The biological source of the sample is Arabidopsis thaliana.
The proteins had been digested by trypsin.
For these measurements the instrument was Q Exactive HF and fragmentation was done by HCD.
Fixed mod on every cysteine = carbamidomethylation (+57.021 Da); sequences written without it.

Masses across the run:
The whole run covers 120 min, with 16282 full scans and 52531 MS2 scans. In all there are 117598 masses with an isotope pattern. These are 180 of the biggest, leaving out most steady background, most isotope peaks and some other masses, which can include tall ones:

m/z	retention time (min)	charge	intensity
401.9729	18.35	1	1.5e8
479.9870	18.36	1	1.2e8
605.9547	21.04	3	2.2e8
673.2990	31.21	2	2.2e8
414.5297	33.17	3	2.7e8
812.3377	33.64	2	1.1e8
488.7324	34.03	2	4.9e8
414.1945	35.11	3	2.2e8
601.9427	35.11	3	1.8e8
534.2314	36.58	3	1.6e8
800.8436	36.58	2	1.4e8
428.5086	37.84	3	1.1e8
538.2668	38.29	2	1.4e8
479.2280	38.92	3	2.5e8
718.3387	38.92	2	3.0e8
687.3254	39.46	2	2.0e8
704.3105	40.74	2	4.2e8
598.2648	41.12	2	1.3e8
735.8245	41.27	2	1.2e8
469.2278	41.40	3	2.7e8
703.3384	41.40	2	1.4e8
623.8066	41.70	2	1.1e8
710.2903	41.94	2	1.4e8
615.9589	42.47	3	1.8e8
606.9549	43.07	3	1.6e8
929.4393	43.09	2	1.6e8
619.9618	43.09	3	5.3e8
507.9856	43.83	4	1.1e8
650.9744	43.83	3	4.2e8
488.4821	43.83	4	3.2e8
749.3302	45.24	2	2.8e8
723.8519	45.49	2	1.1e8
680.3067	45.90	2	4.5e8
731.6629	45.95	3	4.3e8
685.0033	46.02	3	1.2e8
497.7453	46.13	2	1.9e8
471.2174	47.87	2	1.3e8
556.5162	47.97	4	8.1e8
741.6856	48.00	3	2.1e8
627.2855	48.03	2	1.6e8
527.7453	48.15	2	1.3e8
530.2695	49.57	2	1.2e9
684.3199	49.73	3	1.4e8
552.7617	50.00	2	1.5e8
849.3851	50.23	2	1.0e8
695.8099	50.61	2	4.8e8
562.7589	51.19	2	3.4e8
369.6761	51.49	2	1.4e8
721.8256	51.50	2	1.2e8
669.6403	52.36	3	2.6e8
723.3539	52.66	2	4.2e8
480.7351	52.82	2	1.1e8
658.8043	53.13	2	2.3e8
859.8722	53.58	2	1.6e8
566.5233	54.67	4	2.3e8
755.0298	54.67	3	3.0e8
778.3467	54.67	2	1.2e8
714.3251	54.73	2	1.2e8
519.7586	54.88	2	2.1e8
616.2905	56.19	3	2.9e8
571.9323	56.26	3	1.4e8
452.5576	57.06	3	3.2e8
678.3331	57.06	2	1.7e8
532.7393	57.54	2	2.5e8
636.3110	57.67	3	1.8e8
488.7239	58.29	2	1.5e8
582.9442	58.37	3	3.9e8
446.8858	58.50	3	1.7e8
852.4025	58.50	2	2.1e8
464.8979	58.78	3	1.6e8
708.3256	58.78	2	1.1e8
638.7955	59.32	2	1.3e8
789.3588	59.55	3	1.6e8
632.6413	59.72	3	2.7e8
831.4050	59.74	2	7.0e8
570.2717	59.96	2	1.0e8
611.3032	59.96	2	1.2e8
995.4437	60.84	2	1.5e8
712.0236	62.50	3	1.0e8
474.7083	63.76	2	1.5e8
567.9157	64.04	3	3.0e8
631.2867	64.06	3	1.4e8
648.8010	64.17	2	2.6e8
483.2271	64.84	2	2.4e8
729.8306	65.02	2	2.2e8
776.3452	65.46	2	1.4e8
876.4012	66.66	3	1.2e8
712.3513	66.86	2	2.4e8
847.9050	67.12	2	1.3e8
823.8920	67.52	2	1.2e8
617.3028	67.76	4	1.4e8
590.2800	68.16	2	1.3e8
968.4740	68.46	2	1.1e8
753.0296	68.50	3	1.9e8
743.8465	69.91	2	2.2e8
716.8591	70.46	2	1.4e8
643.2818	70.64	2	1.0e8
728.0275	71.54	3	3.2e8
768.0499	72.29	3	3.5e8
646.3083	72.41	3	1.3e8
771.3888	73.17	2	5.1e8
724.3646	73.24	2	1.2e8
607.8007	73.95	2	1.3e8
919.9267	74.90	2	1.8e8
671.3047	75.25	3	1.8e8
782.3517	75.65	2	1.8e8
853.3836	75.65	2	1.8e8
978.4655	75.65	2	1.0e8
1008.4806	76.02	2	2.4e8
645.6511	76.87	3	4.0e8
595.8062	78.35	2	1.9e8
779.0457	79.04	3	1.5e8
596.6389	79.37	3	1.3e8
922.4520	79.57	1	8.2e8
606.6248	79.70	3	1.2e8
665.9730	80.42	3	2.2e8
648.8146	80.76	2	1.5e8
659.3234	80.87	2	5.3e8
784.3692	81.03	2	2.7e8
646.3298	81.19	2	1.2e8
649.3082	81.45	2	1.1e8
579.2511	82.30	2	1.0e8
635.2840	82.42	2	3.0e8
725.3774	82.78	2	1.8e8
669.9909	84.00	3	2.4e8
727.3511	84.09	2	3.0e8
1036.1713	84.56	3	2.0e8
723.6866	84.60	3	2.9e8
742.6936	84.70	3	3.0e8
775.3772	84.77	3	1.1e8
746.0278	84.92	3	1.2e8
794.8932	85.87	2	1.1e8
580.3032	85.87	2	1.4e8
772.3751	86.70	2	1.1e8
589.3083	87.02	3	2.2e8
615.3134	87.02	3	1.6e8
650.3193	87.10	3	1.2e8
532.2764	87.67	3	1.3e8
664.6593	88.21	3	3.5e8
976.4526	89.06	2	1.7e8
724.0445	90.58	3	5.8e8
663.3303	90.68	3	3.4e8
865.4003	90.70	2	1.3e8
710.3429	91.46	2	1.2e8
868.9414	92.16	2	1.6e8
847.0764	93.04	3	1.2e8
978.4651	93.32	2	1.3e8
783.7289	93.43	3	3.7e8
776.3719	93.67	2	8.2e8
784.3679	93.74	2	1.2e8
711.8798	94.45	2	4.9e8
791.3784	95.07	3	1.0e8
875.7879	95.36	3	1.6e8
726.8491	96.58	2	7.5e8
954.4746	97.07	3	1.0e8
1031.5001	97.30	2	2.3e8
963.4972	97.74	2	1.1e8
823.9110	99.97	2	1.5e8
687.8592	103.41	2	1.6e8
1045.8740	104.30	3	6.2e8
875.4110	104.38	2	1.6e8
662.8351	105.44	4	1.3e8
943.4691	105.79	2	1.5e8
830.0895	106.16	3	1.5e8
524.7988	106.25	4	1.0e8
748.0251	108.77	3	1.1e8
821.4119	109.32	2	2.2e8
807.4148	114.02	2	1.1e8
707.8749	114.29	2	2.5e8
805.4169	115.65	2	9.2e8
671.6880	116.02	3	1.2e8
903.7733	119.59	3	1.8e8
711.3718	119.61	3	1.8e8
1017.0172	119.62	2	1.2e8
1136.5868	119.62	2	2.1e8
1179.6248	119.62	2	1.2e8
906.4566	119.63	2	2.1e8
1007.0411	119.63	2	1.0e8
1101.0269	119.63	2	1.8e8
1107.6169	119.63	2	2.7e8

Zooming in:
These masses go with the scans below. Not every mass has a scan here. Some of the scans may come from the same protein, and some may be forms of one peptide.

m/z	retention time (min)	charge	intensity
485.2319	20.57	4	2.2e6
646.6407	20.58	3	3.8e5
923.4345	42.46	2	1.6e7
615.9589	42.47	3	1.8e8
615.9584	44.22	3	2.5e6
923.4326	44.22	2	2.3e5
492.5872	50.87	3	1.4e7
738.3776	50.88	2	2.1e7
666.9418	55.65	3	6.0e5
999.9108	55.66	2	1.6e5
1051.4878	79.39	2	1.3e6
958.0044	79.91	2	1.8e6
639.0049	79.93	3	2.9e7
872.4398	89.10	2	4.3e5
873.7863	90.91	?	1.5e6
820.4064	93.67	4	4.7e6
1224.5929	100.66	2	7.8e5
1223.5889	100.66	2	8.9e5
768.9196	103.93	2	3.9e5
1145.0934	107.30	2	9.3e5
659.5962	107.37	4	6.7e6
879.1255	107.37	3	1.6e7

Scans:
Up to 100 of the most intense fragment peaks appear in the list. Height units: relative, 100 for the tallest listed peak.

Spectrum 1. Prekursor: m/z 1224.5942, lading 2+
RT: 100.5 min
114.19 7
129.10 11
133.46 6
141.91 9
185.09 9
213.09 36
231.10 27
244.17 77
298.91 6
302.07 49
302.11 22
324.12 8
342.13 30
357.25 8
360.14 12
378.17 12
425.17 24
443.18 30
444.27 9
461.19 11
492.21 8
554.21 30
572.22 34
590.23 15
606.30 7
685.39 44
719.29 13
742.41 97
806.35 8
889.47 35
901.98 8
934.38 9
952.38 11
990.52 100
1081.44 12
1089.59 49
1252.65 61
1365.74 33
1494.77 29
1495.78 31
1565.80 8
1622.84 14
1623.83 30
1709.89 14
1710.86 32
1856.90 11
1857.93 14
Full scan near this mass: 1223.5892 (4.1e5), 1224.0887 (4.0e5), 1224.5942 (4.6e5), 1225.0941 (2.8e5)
Annotation:
* 129.10 = y1-H2O
* 213.09 = b2-H2O
* 231.10 = b2
* 244.17 = y2
* 342.13 = b3-H2O
* 357.25 = y3
* 360.14 = b3
* 378.17 = int(TEF)
* 443.18 = b4-H2O
* 444.27 = y4
* 461.19 = b4
* 572.22 = b5-H2O
* 590.23 = b5
* 685.39 = y7
* 719.29 = b6-H2O
* 742.41 = y8
* 889.47 = y9
* 934.38 = b9-H2O
* 952.38 = b9
* 990.52 = y10
* 1081.44 = b10
* 1089.59 = y11
* 1252.65 = y12
* 1365.74 = y13
* 1494.77 = y14
* 1495.78 = y14 isotope
* 1565.80 = y15
* 1622.84 = y16
* 1709.89 = y17
Potential peptides:
1. ETETEFSGAELYVTFGPGSSLPK picked at isotope +2, very strong, 99%
Source protein: PWWP domain-containing protein 3 (PDP3, Q9FNE4)

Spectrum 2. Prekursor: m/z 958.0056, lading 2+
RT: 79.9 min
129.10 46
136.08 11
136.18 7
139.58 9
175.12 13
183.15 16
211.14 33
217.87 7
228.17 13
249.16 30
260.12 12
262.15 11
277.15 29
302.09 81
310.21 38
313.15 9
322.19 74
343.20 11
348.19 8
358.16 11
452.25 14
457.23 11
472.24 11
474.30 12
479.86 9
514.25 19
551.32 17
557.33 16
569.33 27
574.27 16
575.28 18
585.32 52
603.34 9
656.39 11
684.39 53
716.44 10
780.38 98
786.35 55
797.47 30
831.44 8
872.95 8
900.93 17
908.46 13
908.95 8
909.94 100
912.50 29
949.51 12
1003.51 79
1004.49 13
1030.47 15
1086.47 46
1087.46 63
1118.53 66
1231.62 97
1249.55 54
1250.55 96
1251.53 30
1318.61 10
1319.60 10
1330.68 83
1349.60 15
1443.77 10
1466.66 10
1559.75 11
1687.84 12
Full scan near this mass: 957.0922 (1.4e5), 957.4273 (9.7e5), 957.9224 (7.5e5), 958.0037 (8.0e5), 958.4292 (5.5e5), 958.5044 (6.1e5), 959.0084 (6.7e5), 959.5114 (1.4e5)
Annotation:
* 175.12 = y1
* 211.14 = b2-NH3
* 228.17 = b2
* 262.15 = y2
* 343.20 = b3
* 358.16 = int(DEI)
* 457.23 = int(DEIV)
* 472.24 = b4
* 474.30 = y4
* 557.33 = a5
* 585.32 = b5
* 603.34 = y5
* 656.39 = a6
* 684.39 = b6
* 716.44 = y6
* 797.47 = b7
* 908.46 = y16²⁺
* 912.50 = b8
* 949.51 = precursor-NH3²⁺
* 1003.51 = y9
* 1118.53 = y10
* 1231.62 = y11
* 1330.68 = y12
* 1443.77 = y13
* 1687.84 = y15
Potential peptides:
1. VKDEIVLDGN[Deamidated]DIELVSR, strong, 90%
Source protein: Large ribosomal subunit protein uL6z/uL6y (RPL9B, P49209)

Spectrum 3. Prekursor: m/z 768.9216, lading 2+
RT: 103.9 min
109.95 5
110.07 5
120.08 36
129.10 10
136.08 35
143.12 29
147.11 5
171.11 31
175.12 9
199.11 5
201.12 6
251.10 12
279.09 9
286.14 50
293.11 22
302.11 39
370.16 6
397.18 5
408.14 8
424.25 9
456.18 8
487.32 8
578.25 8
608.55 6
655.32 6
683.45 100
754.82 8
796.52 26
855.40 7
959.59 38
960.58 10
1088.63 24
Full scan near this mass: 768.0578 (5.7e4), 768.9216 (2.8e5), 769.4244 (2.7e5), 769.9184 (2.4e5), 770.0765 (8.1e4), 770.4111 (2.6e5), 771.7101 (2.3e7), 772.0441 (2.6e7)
Annotation:
* 129.10 = y1-H2O
* 136.08 = immonium Y
* 143.12 = a2
* 147.11 = y1
* 171.11 = b2
* 251.10 = int(DY-CO)
* 279.09 = int(DY)
* 286.14 = b3
* 293.11 = int(YE)
* 408.14 = int(DYE)
* 456.18 = int(YEY)
* 487.32 = y4
* 578.25 = b5
* 683.45 = y6
* 796.52 = y7
* 959.59 = y8
* 1088.63 = y9
Potential peptides:
1. GLDYEYIPVNLLK, moderate, 65%
2. GIDYEYIPVNLLK, very weak, 35%
These differ only by I and L, which have the same mass.
Source protein: Glutathione S-transferase Z1 (GSTZ1, Q9ZVQ3) (or a close relative)

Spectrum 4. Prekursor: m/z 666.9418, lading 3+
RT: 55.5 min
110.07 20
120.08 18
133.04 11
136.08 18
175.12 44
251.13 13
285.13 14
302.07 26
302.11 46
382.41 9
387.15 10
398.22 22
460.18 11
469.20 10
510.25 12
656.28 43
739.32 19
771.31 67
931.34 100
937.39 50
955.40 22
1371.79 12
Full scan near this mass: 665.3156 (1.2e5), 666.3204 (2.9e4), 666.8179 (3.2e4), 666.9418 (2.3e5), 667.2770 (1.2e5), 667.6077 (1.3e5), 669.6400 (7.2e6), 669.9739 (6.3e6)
Annotation:
* 110.07 = immonium H
* 133.04 = immonium C(cam)
* 136.08 = immonium Y
* 175.12 = y1
* 285.13 = y4²⁺
* 469.20 = b8-H2O²⁺
* 510.25 = b4
* 656.28 = y5
* 739.32 = b6
* 771.31 = y6
* 931.34 = y7
* 937.39 = b8-H2O
* 955.40 = b8
Potential peptides:
1. HMQINDESLCDSCYAR, very strong, 99%
Source protein: Vacuolar sorting protein 3 (VPS3, F4I312)

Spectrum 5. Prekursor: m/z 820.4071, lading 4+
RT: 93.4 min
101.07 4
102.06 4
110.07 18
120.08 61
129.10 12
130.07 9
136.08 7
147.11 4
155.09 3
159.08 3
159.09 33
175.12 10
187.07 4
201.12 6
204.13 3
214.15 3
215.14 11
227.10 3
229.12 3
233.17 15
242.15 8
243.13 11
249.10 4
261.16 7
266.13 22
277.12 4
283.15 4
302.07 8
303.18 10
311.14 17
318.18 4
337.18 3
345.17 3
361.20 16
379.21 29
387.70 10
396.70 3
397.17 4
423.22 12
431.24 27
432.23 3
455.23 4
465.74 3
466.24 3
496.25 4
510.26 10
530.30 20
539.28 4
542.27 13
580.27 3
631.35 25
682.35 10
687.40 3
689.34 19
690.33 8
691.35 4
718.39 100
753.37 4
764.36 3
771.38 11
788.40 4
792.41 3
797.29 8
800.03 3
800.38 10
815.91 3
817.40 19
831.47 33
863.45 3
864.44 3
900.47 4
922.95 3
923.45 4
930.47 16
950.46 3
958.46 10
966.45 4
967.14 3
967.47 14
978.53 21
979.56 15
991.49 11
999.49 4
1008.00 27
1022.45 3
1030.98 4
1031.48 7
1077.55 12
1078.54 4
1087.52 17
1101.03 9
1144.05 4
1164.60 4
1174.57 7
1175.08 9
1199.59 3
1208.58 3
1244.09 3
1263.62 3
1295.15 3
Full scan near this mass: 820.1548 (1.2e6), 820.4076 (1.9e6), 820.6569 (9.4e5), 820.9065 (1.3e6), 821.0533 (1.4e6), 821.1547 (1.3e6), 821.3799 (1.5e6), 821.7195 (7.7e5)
Annotation:
* 101.07 = immonium Q
* 102.06 = immonium E
* 110.07 = immonium H
* 120.08 = immonium F
* 129.10 = y1-H2O
* 147.11 = y1
* 159.09 = immonium W
* 201.12 = int(EV-CO)
* 204.13 = y2
* 214.15 = int(QI-CO)
* 215.14 = int(LE-CO)
* 229.12 = int(EV)
* 233.17 = int(FL-CO)
* 242.15 = int(QI)
* 243.13 = int(LE)
* 249.10 = b2-NH3
* 261.16 = int(FL)
* 266.13 = b2
* 318.18 = y3
* 337.18 = b6-H2O²⁺
* 345.17 = y6²⁺
* 361.20 = b3-H2O
* 379.21 = b3
* 387.70 = b7-H2O²⁺
* 396.70 = b7²⁺
* 423.22 = b8-H2O²⁺
* 455.23 = y4
* 465.74 = y8²⁺
* 496.25 = b9²⁺
* 539.28 = y9²⁺
* 542.27 = y5
* 689.34 = y6
* 691.35 = b6
* 792.41 = b7
* 800.38 = y7-NH3
* 815.91 = precursor-NH3⁴⁺
* 817.40 = y7
* 863.45 = b8
* 922.95 = y15²⁺
* 923.45 = y15²⁺ isotope
* 930.47 = y8
* 958.46 = b17²⁺
* 966.45 = y16²⁺
* 967.14 = y25³⁺
* 967.47 = y25³⁺ isotope
* 991.49 = b9
* 999.49 = b18-NH3²⁺
* 1008.00 = b18²⁺
* 1022.45 = y17-NH3²⁺
* 1030.98 = y17²⁺
* 1031.48 = y17²⁺ isotope
* 1077.55 = y9
* 1087.52 = y18²⁺
* 1101.03 = b19²⁺
* 1144.05 = y19²⁺
* 1174.57 = b20²⁺
* 1199.59 = y20-NH3²⁺
* 1263.62 = y10
* 1295.15 = b22²⁺
Potential peptides:
1. HQIPSQTAQILESHTDEVWFLQFSHNGK picked at isotope +1, very strong, 99%
Source protein: WD repeat-containing protein 26 homolog (WDR26, Q9FNN2)

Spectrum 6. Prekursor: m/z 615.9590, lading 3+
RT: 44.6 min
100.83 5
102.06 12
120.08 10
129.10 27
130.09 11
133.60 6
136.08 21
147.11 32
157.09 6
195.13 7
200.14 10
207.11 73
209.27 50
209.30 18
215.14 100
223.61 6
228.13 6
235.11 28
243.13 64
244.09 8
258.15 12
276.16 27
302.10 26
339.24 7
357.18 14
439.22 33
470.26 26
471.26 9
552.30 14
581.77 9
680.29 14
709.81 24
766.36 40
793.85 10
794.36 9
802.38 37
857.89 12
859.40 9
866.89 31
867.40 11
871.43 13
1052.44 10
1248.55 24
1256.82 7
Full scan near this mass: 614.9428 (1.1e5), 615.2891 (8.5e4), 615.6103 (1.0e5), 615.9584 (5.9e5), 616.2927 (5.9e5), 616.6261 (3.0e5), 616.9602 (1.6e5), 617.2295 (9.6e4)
Annotation:
* 102.06 = immonium E
* 129.10 = y1-H2O
* 130.09 = y1-NH3
* 136.08 = immonium Y
* 147.11 = y1
* 200.14 = int(NL-CO)
* 215.14 = a2
* 228.13 = int(NL)
* 243.13 = b2
* 244.09 = int(EN)
* 258.15 = y2-H2O
* 276.16 = y2
* 357.18 = b3
* 439.22 = y3
* 470.26 = b4
* 552.30 = y4
* 680.29 = y11-NH3²⁺
* 793.85 = y13-NH3²⁺
* 802.38 = y13²⁺
* 857.89 = y14-H2O²⁺
* 866.89 = y14²⁺
* 1248.55 = y10
Potential peptides:
1. IENLQSHDNNEIYEK, very strong, 99%
Source protein: Importin subunit alpha-1 (IMPA1, Q96321) (or a close relative)

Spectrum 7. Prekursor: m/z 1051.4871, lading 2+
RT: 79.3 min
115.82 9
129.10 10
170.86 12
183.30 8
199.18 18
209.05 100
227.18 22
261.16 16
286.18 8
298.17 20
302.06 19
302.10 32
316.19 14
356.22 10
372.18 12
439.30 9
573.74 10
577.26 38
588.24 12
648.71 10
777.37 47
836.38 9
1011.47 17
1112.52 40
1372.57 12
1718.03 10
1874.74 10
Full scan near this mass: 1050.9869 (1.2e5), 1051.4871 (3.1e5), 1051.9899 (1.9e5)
Annotation:
* 129.10 = y1-H2O
* 199.18 = a2
* 227.18 = b2
* 261.16 = y2
* 356.22 = b3
* 372.18 = int(IEE)
* 577.26 = y5
* 777.37 = y7
* 1011.47 = y9
* 1112.52 = y10
Potential peptides:
1. LIEEEDM[Oxidation]ITSFSLSNDNK picked at isotope +1, strong, 90%
Source protein: WD repeat-containing protein 26 homolog (WDR26, Q9FNN2)

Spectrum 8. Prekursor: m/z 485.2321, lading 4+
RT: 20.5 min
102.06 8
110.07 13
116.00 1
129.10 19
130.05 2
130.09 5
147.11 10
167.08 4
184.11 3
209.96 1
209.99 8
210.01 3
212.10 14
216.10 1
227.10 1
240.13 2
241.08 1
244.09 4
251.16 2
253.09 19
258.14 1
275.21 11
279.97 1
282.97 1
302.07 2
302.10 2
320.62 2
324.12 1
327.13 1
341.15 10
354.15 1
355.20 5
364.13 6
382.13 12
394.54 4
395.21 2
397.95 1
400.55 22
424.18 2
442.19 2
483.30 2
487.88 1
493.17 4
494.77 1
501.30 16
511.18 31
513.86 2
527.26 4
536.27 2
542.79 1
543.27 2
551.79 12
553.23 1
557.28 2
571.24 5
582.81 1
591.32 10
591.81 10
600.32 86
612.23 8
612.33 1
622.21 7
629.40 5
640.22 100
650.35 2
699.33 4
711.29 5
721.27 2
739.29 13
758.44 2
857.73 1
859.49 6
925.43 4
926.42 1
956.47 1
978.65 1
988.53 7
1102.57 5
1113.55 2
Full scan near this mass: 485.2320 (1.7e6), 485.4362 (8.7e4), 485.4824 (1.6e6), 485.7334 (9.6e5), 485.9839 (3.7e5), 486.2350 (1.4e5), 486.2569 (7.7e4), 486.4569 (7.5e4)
Annotation:
* 102.06 = immonium E
* 110.07 = immonium H
* 129.10 = y1-H2O
* 130.09 = y1-NH3
* 147.11 = y1
* 184.11 = int(PN-CO)
* 212.10 = int(PN)
* 216.10 = int(NE-CO)
* 227.10 = int(PE)
* 240.13 = int(EK-H2O)
* 244.09 = int(NE)
* 251.16 = y4²⁺
* 253.09 = b2
* 258.14 = int(EK)
* 275.21 = y2
* 320.62 = b5²⁺
* 341.15 = int(PNE)
* 355.20 = int(EKP)
* 364.13 = b3-H2O
* 382.13 = b3
* 400.55 = y10³⁺
* 442.19 = int(PNET)
* 483.30 = y4-H2O
* 493.17 = b4-H2O
* 494.77 = y8²⁺
* 501.30 = y4
* 511.18 = b4
* 542.79 = y9-H2O²⁺
* 543.27 = y9-NH3²⁺
* 551.79 = y9²⁺
* 571.24 = int(PNETE)
* 591.32 = y10-H2O²⁺
* 591.81 = y10-NH3²⁺
* 600.32 = y10²⁺
* 612.23 = a5
* 622.21 = b5-H2O
* 629.40 = y5
* 640.22 = b5
* 699.33 = int(PNETEK)
* 711.29 = a6
* 721.27 = b6-H2O
* 739.29 = b6
* 758.44 = y6
* 859.49 = y7
* 988.53 = y8
* 1102.57 = y9
Potential peptides:
1. HDEEEVPNETEKPEKK, very strong, 99%
Source protein: PWWP domain-containing protein 3 (PDP3, Q9FNE4)

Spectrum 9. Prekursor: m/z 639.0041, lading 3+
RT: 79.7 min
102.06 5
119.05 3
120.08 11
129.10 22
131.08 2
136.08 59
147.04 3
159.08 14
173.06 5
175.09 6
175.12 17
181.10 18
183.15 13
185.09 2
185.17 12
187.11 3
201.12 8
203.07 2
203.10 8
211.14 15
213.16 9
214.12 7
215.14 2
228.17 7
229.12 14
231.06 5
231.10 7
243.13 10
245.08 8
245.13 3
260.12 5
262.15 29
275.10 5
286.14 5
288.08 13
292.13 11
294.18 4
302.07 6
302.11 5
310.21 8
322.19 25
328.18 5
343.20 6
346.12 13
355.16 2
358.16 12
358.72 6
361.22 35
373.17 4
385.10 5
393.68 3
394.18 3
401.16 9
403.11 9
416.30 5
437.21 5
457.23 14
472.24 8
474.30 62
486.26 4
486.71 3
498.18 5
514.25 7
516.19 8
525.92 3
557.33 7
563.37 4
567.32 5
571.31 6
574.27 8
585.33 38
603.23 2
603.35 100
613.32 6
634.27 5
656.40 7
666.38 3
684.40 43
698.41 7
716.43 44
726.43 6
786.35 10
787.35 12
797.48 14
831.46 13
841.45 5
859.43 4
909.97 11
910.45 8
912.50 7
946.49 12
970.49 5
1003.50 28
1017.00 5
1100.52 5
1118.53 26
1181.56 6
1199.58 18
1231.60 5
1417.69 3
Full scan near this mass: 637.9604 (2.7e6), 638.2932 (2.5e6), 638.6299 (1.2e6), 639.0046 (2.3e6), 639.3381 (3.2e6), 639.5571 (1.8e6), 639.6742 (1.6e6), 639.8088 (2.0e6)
Same neutral mass as scan 2, at another charge and at about the same time. The peaks in common include that scan's b8, y1, y2, y4, y5, y6, y9 and y10.
Annotation:
* 102.06 = immonium E
* 173.06 = int(DG)
* 175.12 = y1
* 185.17 = int(IV-CO)
* 187.11 = int(VS)
* 201.12 = int(LD-CO)
* 203.07 = int(N[Deamidated]D-CO)
* 211.14 = b2-NH3
* 213.16 = int(IV)
* 215.14 = int(EI-CO)
* 228.17 = b2
* 229.12 = int(LD)
* 231.06 = int(N[Deamidated]D)
* 243.13 = int(EI)
* 245.08 = int(DE)
* 245.13 = y2-NH3
* 262.15 = y2
* 286.14 = int(LDG)
* 288.08 = int(DGN[Deamidated])
* 328.18 = int(VLD)
* 343.20 = b3
* 355.16 = int(KDE-H2O)
* 358.16 = int(DEI)
* 358.72 = y6²⁺
* 361.22 = y3
* 373.17 = int(KDE)
* 401.16 = int(LDGN[Deamidated])
* 403.11 = int(DGN[Deamidated]D)
* 472.24 = b4
* 474.30 = y4
* 557.33 = a5
* 567.32 = b5-H2O
* 585.33 = b5
* 603.35 = y5
* 656.40 = a6
* 666.38 = b6-H2O
* 684.40 = b6
* 716.43 = y6
* 797.48 = b7
* 831.46 = y7
* 912.50 = b8
* 946.49 = y8
* 1003.50 = y9
* 1100.52 = y10-H2O
* 1118.53 = y10
* 1181.56 = b11-H2O
* 1199.58 = b11
Potential peptides:
1. VKDEIVLDGN[Deamidated]DIELVSR, very strong, 99%
Source protein: Large ribosomal subunit protein uL6z/uL6y (RPL9B, P49209)

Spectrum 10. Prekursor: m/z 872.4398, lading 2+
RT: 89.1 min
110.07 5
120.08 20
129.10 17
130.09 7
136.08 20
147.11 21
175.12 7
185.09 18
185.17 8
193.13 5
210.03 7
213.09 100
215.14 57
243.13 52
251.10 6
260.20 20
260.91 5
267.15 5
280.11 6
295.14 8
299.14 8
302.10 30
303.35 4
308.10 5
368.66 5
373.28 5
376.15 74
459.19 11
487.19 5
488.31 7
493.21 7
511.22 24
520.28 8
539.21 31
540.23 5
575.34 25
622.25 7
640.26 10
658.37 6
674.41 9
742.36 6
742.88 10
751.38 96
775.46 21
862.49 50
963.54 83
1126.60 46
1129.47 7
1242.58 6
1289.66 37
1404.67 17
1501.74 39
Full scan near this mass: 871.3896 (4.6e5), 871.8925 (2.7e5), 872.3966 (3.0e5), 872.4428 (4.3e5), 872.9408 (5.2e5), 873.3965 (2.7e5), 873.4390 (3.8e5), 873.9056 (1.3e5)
Annotation:
* 129.10 = y1-H2O
* 130.09 = y1-NH3
* 136.08 = immonium Y
* 147.11 = y1
* 185.09 = int(PD-CO)
* 213.09 = int(PD)
* 215.14 = a2
* 243.13 = b2
* 260.20 = y2
* 373.28 = y3
* 376.15 = int(PDY)
* 488.31 = y4
* 539.21 = int(PDYY)
* 575.34 = y5
* 674.41 = y6
* 742.36 = y13-H2O²⁺
* 751.38 = y13²⁺
* 775.46 = y7
* 862.49 = y8
* 963.54 = y9
* 1126.60 = y10
* 1289.66 = y11
* 1404.67 = y12
* 1501.74 = y13
Potential peptides:
1. IEPDYYTSTVSDIIK, very strong, 99%
Source protein: Phosphoglycolate phosphatase 2 (PGLP2, Q8GWU0)

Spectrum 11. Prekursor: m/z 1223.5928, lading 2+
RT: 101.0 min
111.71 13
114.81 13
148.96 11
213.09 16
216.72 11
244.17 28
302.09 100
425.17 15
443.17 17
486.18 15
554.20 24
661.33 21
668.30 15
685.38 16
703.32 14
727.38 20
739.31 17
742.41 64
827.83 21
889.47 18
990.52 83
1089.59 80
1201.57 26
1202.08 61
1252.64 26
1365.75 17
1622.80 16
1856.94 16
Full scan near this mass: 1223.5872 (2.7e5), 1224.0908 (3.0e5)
Annotation:
* 213.09 = b2-H2O
* 244.17 = y2
* 443.17 = b4-H2O
* 685.38 = y7
* 742.41 = y8
* 889.47 = y9
* 990.52 = y10
* 1089.59 = y11
* 1252.64 = y12
* 1365.75 = y13
* 1856.94 = y18
Potential peptides:
1. ETETEFSGAELYVTFGPGSSLPK, strong, 90%
Source protein: PWWP domain-containing protein 3 (PDP3, Q9FNE4)

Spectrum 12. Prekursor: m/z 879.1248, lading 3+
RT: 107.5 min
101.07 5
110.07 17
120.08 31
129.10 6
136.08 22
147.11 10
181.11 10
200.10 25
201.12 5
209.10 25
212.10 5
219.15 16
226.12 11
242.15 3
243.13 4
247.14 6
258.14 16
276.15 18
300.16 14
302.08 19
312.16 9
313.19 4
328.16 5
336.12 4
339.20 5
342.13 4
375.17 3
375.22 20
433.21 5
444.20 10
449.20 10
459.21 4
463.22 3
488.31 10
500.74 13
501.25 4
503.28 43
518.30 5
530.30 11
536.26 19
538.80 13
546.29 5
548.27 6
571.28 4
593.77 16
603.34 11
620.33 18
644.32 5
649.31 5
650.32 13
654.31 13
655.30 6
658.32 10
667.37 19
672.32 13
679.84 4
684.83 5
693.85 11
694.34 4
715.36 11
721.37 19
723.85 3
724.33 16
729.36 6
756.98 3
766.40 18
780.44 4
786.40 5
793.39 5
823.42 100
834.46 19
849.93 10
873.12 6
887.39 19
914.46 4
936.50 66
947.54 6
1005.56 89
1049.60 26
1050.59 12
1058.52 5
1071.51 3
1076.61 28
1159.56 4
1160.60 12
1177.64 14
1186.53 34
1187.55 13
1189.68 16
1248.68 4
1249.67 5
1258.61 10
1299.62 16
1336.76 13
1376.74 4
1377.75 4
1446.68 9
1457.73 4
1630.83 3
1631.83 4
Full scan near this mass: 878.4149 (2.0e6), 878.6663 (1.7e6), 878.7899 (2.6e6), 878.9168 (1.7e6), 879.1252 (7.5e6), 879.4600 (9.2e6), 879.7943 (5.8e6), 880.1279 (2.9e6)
Annotation:
* 101.07 = immonium Q
* 110.07 = immonium H
* 120.08 = immonium F
* 136.08 = immonium Y
* 181.11 = a2
* 209.10 = b2
* 226.12 = int(PQ)
* 242.15 = int(QI)
* 243.13 = int(EI)
* 300.16 = int(LAD)
* 339.20 = int(PQI)
* 444.20 = b8²⁺
* 463.22 = int(YLAD)
* 500.74 = b9²⁺
* 503.28 = y9²⁺
* 530.30 = y5
* 536.26 = b10²⁺
* 538.80 = y10²⁺
* 593.77 = b11²⁺
* 650.32 = b12²⁺
* 667.37 = y6
* 723.85 = b13²⁺
* 724.33 = b7
* 780.44 = y7
* 873.12 = precursor-H2O³⁺
* 887.39 = b8
* 947.54 = y17-H2O²⁺
* 1005.56 = y9
* 1071.51 = b10
* 1076.61 = y10
* 1186.53 = b11
* 1189.68 = y11
* 1249.67 = y23²⁺
* 1299.62 = b12
* 1336.76 = y12
* 1446.68 = b13
* 1630.83 = b15
* 1631.83 = b15 isotope
Potential peptides:
1. HATGDEIYLADLFLAPQIHGAINR, very strong, 99%
Source protein: Glutathione S-transferase Z1 (GSTZ1, Q9ZVQ3)
Likely also present: ESLENVKEETVGAAQLLGYDLVEK, charge 3, m/z 878.79; its peaks: y1 147.11, y2 276.15, y3 375.22, b4 459.21, y4 488.31, y5 603.34, b6 672.32, y7 823.42, y8 936.50, y10 1177.64, y11 1248.68, b11 1258.61, y13 1376.74

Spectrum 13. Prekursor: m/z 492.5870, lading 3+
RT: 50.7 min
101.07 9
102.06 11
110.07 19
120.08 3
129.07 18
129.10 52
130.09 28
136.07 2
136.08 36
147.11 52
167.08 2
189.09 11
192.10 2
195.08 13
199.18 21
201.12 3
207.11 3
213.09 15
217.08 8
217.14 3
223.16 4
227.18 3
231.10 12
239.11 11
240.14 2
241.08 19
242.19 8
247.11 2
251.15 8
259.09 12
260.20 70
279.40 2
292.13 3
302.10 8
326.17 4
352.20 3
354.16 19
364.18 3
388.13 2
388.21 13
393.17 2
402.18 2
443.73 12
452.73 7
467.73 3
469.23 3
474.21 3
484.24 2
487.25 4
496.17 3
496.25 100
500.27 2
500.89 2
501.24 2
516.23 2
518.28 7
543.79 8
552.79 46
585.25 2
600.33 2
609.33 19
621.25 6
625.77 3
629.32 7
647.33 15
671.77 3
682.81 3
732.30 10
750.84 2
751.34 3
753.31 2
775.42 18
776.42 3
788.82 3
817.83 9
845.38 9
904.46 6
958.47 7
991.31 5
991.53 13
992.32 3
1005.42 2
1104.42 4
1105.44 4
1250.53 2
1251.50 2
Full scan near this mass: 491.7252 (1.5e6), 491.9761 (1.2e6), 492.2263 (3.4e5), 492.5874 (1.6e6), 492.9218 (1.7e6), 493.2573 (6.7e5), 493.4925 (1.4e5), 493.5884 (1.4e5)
Annotation:
* 102.06 = a1
* 129.10 = y1-H2O
* 130.09 = y1-NH3
* 147.11 = y1
* 189.09 = int(SE-CO)
* 199.18 = int(LL-CO)
* 201.12 = int(LS)
* 217.08 = int(SE)
* 227.18 = int(LL)
* 231.10 = a2
* 241.08 = b2-H2O
* 242.19 = y2-H2O
* 259.09 = b2
* 260.20 = y2
* 354.16 = b3-H2O
* 388.13 = int(EEE)
* 388.21 = y6²⁺
* 443.73 = y7-H2O²⁺
* 452.73 = y7²⁺
* 487.25 = y8-H2O²⁺
* 496.25 = y8²⁺
* 500.27 = y4-H2O
* 516.23 = int(EKEE)
* 518.28 = y4
* 543.79 = y9-H2O²⁺
* 552.79 = y9²⁺
* 600.33 = y10-H2O²⁺
* 609.33 = y10²⁺
* 629.32 = y5-H2O
* 647.33 = y5
* 775.42 = y6
* 904.46 = y7
* 958.47 = b8
Potential peptides:
1. EELLSEKEEEIK, very strong, 99%
Source protein: GrpE protein homolog 2, mitochondrial (Mge2, Q8LB47)

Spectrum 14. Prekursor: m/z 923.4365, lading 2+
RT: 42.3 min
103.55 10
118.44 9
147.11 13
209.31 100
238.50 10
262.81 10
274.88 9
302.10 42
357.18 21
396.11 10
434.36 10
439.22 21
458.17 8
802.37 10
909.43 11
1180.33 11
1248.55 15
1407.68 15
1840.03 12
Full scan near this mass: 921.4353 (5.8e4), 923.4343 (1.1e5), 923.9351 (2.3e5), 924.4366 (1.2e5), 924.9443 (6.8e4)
The same neutral mass as scan 6, at another charge, but 2 min earlier. Recurring here: scan 6's b3, y1, y3, y10 and y13²⁺.
Annotation:
* 147.11 = y1
* 357.18 = b3
* 439.22 = y3
* 802.37 = y13²⁺
* 909.43 = y7
* 1248.55 = y10
Potential peptides:
1. IENLQSHDNNEIYEK, strong, 90%
Source protein: Importin subunit alpha-1 (IMPA1, Q96321) (or a close relative)

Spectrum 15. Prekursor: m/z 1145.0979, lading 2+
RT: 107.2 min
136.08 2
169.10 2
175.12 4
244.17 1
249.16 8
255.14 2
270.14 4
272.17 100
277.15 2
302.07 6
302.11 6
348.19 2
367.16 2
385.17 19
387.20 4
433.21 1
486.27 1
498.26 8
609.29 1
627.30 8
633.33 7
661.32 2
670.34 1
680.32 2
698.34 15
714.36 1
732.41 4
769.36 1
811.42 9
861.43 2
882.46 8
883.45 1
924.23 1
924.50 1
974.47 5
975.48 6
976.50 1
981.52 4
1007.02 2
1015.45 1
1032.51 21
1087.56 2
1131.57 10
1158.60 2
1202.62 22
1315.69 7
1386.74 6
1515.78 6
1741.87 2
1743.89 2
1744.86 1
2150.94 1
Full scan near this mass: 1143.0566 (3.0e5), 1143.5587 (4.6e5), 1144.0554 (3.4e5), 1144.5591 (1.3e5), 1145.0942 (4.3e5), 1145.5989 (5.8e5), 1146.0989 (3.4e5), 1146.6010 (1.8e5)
Annotation:
* 136.08 = immonium Y
* 169.10 = int(PA)
* 175.12 = y1
* 249.16 = a2
* 255.14 = y2-NH3
* 270.14 = int(PAT)
* 272.17 = y2
* 277.15 = b2
* 385.17 = int(PATD)
* 387.20 = y3
* 486.27 = y4
* 498.26 = int(PATDI)
* 627.30 = int(PATDIE)
* 633.33 = y5
* 661.32 = b6
* 732.41 = y6
* 861.43 = y7
* 974.47 = b9
* 975.48 = y8
* 1007.02 = y19²⁺
* 1032.51 = y9
* 1087.56 = b10
* 1131.57 = y10
* 1158.60 = b11
* 1202.62 = y11
* 1315.69 = y12
* 1386.74 = y13
* 1515.78 = y14
* 1743.89 = y16
Potential peptides:
1. YIPATDIEAIAVGNEVFVDPR, strong, 90%
Source protein: glucan endo-1,3-beta-D-glucosidase (Q9FLP4)

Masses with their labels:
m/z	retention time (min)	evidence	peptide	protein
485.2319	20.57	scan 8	HDEEEVPNETEKPEKK	PDP3
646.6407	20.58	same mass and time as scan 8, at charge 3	HDEEEVPNETEKPEKK	PDP3
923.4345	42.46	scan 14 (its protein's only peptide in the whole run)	IENLQSHDNNEIYEK	IMPA1 (or a close relative) (rests on one peptide)
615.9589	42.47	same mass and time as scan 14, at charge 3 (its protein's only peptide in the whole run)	IENLQSHDNNEIYEK	IMPA1 (or a close relative) (rests on one peptide)
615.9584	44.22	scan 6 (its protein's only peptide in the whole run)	IENLQSHDNNEIYEK	IMPA1 (or a close relative) (rests on one peptide)
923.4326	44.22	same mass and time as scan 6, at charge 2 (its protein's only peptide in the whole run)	IENLQSHDNNEIYEK	IMPA1 (or a close relative) (rests on one peptide)
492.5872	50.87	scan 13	EELLSEKEEEIK	Mge2
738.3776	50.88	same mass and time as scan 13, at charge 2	EELLSEKEEEIK	Mge2
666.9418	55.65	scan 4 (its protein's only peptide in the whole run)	HMQINDESLCDSCYAR	VPS3 (rests on one peptide)
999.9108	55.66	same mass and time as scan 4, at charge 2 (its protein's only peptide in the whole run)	HMQINDESLCDSCYAR	VPS3 (rests on one peptide)
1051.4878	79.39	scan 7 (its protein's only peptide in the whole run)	LIEEEDM[Oxidation]ITSFSLSNDNK picked at isotope +1	WDR26 (rests on one peptide)
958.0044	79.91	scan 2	VKDEIVLDGN[Deamidated]DIELVSR	RPL9B
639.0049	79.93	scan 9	VKDEIVLDGN[Deamidated]DIELVSR	RPL9B
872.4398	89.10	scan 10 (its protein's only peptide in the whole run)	IEPDYYTSTVSDIIK	PGLP2 (rests on one peptide)
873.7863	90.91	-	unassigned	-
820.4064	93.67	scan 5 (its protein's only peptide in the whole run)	HQIPSQTAQILESHTDEVWFLQFSHNGK picked at isotope +1	WDR26 (rests on one peptide)
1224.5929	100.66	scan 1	ETETEFSGAELYVTFGPGSSLPK picked at isotope +2	PDP3
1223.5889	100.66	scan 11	ETETEFSGAELYVTFGPGSSLPK	PDP3
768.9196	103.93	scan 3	GLDYEYIPVNLLK (I or L uncertain)	GSTZ1 (or a close relative)
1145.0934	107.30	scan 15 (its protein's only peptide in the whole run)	YIPATDIEAIAVGNEVFVDPR	glucan endo-1,3-beta-D-glucosidase (Q9FLP4) (rests on one peptide)
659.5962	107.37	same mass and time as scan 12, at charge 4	HATGDEIYLADLFLAPQIHGAINR	GSTZ1
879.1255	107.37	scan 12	HATGDEIYLADLFLAPQIHGAINR	GSTZ1

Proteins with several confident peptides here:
- Scans 1, 8 and 11: 2 peptides of PWWP domain-containing protein 3 (PDP3, Q9FNE4). These scans cover residues 828-843 and 856-878 of its 1008 residues.
- Scans 3 and 12: 2 peptides of Glutathione S-transferase Z1 (GSTZ1, Q9ZVQ3). These scans cover residues 31-43 and 158-181 of its 221 residues. 1 of the peptides could also come from a close relative.
- Scans 5 and 7: 2 peptides of WD repeat-containing protein 26 homolog (WDR26, Q9FNN2). These scans cover residues 260-287 and 439-456 of its 589 residues.